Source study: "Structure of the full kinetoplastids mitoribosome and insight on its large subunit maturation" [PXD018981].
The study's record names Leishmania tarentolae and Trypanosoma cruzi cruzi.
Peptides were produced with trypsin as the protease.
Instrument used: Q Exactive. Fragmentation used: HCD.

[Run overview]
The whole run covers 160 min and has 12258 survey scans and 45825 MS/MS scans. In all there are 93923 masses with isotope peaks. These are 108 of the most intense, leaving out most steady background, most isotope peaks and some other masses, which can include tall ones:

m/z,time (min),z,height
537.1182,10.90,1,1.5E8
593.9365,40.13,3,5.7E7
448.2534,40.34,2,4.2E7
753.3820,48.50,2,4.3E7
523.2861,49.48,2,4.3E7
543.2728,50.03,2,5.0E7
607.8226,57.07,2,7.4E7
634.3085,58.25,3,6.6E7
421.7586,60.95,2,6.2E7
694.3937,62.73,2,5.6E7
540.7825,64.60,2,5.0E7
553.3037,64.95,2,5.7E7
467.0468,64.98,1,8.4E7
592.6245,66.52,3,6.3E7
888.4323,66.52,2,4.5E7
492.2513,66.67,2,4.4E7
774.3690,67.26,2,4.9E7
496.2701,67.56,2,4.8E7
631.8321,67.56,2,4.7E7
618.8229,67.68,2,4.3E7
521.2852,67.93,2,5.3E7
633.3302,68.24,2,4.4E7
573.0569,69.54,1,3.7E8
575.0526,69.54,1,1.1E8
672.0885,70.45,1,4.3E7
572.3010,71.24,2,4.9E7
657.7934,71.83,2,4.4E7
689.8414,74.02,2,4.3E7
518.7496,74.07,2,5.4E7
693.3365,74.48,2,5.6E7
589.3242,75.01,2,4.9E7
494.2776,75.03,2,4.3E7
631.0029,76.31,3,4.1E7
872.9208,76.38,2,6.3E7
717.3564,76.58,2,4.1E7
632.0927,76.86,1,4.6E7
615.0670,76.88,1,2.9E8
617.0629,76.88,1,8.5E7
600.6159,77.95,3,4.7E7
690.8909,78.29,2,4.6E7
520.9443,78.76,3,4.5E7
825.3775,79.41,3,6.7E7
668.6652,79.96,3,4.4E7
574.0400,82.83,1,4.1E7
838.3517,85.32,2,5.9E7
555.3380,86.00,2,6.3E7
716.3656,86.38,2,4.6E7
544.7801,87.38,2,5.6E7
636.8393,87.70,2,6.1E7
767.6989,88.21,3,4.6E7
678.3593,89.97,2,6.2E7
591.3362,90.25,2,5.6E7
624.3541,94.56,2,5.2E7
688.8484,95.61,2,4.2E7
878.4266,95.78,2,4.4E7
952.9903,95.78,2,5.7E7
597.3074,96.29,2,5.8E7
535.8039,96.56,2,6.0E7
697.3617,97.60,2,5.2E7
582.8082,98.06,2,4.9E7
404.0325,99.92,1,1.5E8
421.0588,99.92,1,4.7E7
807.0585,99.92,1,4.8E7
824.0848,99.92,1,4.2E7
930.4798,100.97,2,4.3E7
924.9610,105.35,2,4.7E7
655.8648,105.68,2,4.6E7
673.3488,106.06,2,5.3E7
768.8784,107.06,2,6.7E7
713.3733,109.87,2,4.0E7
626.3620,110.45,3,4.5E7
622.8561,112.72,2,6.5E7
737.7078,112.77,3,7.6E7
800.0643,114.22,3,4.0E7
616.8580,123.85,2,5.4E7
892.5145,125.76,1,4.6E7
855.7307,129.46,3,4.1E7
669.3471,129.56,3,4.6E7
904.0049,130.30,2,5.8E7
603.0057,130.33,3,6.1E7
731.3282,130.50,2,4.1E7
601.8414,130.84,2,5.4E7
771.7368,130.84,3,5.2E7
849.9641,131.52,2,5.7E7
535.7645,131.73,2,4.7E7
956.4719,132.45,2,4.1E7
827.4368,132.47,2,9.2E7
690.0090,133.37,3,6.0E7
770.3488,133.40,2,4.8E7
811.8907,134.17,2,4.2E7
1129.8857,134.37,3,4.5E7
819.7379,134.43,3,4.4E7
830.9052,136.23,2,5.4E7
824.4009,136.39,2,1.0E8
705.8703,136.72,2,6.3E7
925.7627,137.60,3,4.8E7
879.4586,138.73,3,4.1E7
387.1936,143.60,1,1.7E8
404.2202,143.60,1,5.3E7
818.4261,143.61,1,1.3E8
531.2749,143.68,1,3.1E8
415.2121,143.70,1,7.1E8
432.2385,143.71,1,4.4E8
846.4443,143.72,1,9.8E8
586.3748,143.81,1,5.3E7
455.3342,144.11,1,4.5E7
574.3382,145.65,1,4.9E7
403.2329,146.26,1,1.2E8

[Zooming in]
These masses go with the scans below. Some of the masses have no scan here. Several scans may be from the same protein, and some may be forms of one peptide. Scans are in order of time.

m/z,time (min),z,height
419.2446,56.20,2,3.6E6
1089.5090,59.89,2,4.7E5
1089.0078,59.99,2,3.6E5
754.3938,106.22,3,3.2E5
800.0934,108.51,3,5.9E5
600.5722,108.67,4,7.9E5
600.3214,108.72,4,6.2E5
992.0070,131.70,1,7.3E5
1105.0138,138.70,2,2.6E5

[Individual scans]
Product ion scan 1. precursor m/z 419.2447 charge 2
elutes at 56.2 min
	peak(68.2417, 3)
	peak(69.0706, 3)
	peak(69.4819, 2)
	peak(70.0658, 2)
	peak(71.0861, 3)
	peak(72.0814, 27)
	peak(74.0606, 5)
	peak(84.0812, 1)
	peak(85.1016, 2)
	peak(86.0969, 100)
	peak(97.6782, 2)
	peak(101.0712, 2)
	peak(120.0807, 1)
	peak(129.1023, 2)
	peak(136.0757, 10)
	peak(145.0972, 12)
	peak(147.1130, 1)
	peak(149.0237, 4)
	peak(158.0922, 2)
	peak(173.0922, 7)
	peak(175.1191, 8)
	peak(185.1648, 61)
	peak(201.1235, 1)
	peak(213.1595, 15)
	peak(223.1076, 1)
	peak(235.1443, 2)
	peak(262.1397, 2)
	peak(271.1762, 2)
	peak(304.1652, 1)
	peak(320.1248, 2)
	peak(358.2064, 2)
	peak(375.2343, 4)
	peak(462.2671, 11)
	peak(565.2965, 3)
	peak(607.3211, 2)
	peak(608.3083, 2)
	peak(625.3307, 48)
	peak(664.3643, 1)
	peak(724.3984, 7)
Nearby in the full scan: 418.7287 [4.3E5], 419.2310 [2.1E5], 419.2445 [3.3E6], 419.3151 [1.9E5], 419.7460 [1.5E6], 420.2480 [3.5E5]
Ions assigned: -
Proposed peptides: no reliable match

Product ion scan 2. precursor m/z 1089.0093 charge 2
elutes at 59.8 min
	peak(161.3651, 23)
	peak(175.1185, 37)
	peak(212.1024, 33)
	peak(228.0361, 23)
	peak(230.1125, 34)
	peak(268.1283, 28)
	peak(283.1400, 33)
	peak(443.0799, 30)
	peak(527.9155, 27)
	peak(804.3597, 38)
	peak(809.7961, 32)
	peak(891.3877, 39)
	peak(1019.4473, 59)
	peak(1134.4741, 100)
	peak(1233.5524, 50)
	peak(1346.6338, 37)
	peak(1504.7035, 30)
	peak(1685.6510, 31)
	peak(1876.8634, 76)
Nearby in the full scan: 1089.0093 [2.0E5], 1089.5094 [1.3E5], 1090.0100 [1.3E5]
Ions assigned: 1134.47 [y11], 1876.86 [y19], 1019.45 [y10], 1233.55 [y12], 891.39 [y9], 804.36 [y8], 175.12 [y1], 1346.63 [y13], 230.11 [b3], 212.10 [b3-18], 283.14 [b4-18], 1504.70 [y15]
Proposed peptides:
  AASAPTSSSALVDQSGNSGGEQR | 90%

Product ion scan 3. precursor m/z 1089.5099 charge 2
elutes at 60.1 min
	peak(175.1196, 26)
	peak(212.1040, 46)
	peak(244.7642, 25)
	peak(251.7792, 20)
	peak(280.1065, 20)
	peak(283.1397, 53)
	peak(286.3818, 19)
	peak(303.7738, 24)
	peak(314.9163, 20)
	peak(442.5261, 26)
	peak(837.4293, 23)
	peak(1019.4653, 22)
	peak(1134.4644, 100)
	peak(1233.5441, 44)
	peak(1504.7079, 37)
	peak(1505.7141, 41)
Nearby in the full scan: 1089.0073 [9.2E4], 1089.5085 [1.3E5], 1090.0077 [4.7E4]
Ions assigned: 1134.46 [y11], 283.14 [b4-18], 212.10 [b3-18], 1233.54 [y12], 1505.71 [y15 isotope], 1504.71 [y15], 175.12 [y1], 1019.47 [y10]
Proposed peptides:
  AASAPTSSSALVDQSGNSGGEQR selected as M+1 | 60%

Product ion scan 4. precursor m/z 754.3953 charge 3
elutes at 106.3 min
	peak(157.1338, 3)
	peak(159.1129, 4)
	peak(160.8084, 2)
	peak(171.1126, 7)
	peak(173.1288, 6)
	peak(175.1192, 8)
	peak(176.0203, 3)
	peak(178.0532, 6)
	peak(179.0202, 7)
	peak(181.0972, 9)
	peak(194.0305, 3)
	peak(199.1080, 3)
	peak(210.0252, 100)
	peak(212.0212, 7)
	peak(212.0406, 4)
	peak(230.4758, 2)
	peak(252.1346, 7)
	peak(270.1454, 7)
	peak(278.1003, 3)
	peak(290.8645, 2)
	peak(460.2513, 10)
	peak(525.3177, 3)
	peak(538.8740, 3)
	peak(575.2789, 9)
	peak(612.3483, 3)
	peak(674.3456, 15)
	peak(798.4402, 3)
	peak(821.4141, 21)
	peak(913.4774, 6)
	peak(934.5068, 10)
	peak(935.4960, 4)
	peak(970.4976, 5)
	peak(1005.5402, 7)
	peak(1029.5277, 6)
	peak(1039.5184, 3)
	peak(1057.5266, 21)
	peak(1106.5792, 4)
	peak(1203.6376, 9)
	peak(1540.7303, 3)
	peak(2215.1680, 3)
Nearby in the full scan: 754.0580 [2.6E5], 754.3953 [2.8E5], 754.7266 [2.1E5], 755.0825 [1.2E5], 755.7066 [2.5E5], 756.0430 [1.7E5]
Ions assigned: 1057.53 [b11], 821.41 [y7], 674.35 [y6], 460.25 [y4], 934.51 [y8], 575.28 [y5], 1203.64 [y11], 175.12 [y1], 252.13 [int(PTA-18)], 270.15 [int(PTA)], 1005.54 [y9], 913.48 [b9], 1029.53 [a11], 970.50 [b10], 1106.58 [y10], 1039.52 [b11-18], 525.32 [b5], 798.44 [b8], 612.35 [b6]
Proposed peptides:
  TARPVSSVDGSPTALFVDGVER selected as M+1 | 99%

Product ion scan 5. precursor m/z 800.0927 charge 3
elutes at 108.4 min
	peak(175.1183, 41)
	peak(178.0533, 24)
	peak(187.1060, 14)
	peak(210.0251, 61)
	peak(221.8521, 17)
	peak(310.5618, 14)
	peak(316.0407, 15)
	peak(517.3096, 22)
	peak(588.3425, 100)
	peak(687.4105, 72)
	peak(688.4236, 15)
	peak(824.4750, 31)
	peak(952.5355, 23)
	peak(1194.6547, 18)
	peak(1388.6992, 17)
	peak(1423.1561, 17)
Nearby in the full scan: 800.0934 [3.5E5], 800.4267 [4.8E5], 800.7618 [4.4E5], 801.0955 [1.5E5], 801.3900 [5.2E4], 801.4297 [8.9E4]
Ions assigned: 588.34 [y6], 687.41 [y7], 175.12 [y1], 824.48 [y8], 952.54 [y9], 517.31 [y5], 1194.65 [y11], 187.11 [b2]
Proposed peptides:
  VSPPSHTQAWLLEQHVAGTLAR | 90%

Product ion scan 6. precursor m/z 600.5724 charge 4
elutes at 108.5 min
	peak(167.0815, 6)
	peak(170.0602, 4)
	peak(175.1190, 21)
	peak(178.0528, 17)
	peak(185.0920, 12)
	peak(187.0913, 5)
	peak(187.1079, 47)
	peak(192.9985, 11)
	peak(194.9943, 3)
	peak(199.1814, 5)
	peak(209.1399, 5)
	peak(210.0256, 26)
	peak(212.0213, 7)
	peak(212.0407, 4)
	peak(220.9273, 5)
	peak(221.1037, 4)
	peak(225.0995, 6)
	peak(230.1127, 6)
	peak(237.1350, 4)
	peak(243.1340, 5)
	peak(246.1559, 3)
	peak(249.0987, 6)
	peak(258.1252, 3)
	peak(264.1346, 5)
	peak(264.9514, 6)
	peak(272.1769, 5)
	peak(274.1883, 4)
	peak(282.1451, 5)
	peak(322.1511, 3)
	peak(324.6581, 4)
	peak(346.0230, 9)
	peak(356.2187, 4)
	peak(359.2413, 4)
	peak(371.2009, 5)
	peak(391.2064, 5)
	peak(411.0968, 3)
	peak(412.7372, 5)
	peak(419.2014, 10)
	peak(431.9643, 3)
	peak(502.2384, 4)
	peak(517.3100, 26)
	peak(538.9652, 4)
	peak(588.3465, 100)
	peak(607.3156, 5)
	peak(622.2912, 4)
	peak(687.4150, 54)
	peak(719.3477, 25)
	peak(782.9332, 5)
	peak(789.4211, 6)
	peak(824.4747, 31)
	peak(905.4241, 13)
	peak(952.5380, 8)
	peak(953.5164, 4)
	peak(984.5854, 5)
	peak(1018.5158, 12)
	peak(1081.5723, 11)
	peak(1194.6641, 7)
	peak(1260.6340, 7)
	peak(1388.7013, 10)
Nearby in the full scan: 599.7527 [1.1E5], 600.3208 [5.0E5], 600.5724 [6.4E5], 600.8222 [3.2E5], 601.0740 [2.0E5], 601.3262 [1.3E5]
Ions assigned: 588.35 [y6], 687.42 [y7], 187.11 [b2], 824.47 [y8], 517.31 [y5], 175.12 [y1], 185.09 [int(SP)], 1081.57 [y10], 419.20 [int(PPSH)], 952.54 [y9], 1194.66 [y11], 167.08 [int(SP-18)], 225.10 [int(SH)], 230.11 [int(TQ)], 264.13 [int(SPP-18)], 412.74 [y8^2+], 209.14 [int(HV-28)], 243.13 [int(LE)], 282.15 [int(SPP)], 782.93 [y14^2+], 622.29 [int(PSHTQA)], 359.24 [y3], 237.14 [int(HV)], 356.22 [int(LLE)], 246.16 [y2], 258.13 [int(AW)], 322.15 [int(PSH)]
Proposed peptides:
  VSPPSHTQAWLLEQHVAGTLAR selected as M+1 | 99%

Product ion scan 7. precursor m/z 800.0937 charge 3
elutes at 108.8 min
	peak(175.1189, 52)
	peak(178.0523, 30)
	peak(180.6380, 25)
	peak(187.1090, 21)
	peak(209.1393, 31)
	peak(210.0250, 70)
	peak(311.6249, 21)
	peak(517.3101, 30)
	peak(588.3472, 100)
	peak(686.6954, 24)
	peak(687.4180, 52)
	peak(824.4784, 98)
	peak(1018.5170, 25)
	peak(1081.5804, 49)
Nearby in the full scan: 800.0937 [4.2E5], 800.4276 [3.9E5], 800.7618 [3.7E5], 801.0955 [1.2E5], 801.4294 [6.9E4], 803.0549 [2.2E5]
The same precursor as scan 5 and at about the same time. Shared peaks include that scan's b2, y1, y5, y6, y7 and y8.
Ions assigned: 588.35 [y6], 824.48 [y8], 687.42 [y7], 175.12 [y1], 1081.58 [y10], 517.31 [y5], 187.11 [b2]
Proposed peptides:
  VSPPSHTQAWLLEQHVAGTLAR | 90%

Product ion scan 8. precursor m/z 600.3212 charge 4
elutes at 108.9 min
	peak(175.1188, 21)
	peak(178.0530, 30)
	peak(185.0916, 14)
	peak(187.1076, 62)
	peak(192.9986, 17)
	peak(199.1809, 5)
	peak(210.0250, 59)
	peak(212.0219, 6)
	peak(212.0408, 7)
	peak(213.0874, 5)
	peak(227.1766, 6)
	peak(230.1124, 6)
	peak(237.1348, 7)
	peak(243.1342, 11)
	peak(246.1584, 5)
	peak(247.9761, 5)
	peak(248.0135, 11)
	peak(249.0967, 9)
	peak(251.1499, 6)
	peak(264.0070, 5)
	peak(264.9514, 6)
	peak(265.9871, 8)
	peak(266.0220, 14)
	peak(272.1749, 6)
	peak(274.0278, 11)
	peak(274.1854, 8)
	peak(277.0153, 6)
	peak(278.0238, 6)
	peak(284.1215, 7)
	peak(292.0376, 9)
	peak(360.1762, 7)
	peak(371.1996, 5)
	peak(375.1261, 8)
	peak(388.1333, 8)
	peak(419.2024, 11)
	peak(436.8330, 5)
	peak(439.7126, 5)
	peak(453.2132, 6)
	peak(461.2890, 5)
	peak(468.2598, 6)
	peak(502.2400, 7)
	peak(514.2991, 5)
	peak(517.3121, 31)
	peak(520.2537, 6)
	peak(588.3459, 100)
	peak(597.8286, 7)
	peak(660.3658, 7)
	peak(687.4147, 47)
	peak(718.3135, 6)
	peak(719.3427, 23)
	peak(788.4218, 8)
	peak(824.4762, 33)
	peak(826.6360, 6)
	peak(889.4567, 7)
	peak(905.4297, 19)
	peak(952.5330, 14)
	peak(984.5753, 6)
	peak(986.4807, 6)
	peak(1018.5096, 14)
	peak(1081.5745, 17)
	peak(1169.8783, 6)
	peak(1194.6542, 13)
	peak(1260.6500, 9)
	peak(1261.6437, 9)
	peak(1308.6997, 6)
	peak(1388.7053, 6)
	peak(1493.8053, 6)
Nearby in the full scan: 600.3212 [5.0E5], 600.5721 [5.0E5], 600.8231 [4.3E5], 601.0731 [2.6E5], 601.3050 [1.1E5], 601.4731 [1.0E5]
The same neutral mass as scan 5, at another charge and at about the same time. Shared peaks include scan 5's b2, y1, y5, y6, y7, y8, y9 and y11.
Ions assigned: 588.35 [y6], 187.11 [b2], 687.41 [y7], 824.48 [y8], 517.31 [y5], 175.12 [y1], 905.43 [b9], 1081.57 [y10], 185.09 [int(SP)], 952.53 [y9], 1194.65 [y11], 419.20 [int(PPSH)], 243.13 [int(LE)], 597.83 [y11^2+], 237.13 [int(HV)], 230.11 [int(TQ)], 227.18 [int(LL)], 1493.81 [y13], 468.26 [y9-17^2+], 520.25 [int(PPSHT)], 199.18 [int(LL-28)], 246.16 [y2]
Proposed peptides:
  VSPPSHTQAWLLEQHVAGTLAR | 99%

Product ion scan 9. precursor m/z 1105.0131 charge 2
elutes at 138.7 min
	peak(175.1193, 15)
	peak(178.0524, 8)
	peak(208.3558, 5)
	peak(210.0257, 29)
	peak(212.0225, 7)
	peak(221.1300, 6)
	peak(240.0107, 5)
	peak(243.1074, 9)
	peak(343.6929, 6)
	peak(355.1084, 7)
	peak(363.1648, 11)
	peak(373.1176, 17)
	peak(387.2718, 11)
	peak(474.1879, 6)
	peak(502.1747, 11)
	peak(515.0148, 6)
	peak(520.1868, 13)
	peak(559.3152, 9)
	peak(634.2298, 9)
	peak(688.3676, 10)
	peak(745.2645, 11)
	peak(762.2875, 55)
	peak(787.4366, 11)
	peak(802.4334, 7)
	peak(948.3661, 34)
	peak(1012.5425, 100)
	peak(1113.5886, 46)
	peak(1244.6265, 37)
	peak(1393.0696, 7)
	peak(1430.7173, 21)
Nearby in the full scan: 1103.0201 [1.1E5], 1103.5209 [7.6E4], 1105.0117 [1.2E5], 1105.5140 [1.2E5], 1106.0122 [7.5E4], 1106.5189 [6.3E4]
Ions assigned: 1012.54 [y10], 762.29 [b6-17], 1113.59 [y11], 1244.63 [y12], 948.37 [b7-17], 1430.72 [y13], 373.12 [b3-17], 175.12 [y1], 520.19 [b4-17], 787.44 [y7], 387.27 [y3], 363.16 [int(TFN)], 688.37 [y6], 243.11 [int(NQ)], 559.32 [y5], 634.23 [b5-17]
Proposed peptides:
  QC(+57.02)TFNQWMTPGAVEGDVLR | 99%

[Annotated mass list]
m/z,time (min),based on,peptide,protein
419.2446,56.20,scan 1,unassigned,-
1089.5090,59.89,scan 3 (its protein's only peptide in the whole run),AASAPTSSSALVDQSGNSGGEQR selected as M+1 (uncertain),"Guanine nucleotide-binding protein subunit beta-like protein (A0A640KJ83), if the peptide is right (rests on one peptide)"
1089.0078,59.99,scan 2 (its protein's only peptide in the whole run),AASAPTSSSALVDQSGNSGGEQR,Guanine nucleotide-binding protein subunit beta-like protein (A0A640KJ83) (rests on one peptide)
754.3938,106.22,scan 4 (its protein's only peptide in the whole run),TARPVSSVDGSPTALFVDGVER selected as M+1,Guanine nucleotide-binding protein subunit beta-like protein (A0A640KJ83) (rests on one peptide)
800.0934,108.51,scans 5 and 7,VSPPSHTQAWLLEQHVAGTLAR,Uncharacterized protein (A0A640KEA1)
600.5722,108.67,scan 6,VSPPSHTQAWLLEQHVAGTLAR selected as M+1,Uncharacterized protein (A0A640KEA1)
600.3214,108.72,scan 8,VSPPSHTQAWLLEQHVAGTLAR,Uncharacterized protein (A0A640KEA1)
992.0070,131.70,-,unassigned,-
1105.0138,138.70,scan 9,QC(+57.02)TFNQWMTPGAVEGDVLR,Uncharacterized protein (A0A640KEA1)

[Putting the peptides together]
- Scans 2 and 4: 2 peptides of Guanine nucleotide-binding protein subunit beta-like protein (LtaPh_2519400, A0A640KJ83). These scans cover residues 229-250 and 299-321 of its 621 residues. Scan 3 may belong here too.
- Scans 5, 6, 7, 8 and 9: 2 peptides of Uncharacterized protein (LtaPh_1604200, A0A640KEA1). These scans cover residues 609-649 of its 821 residues.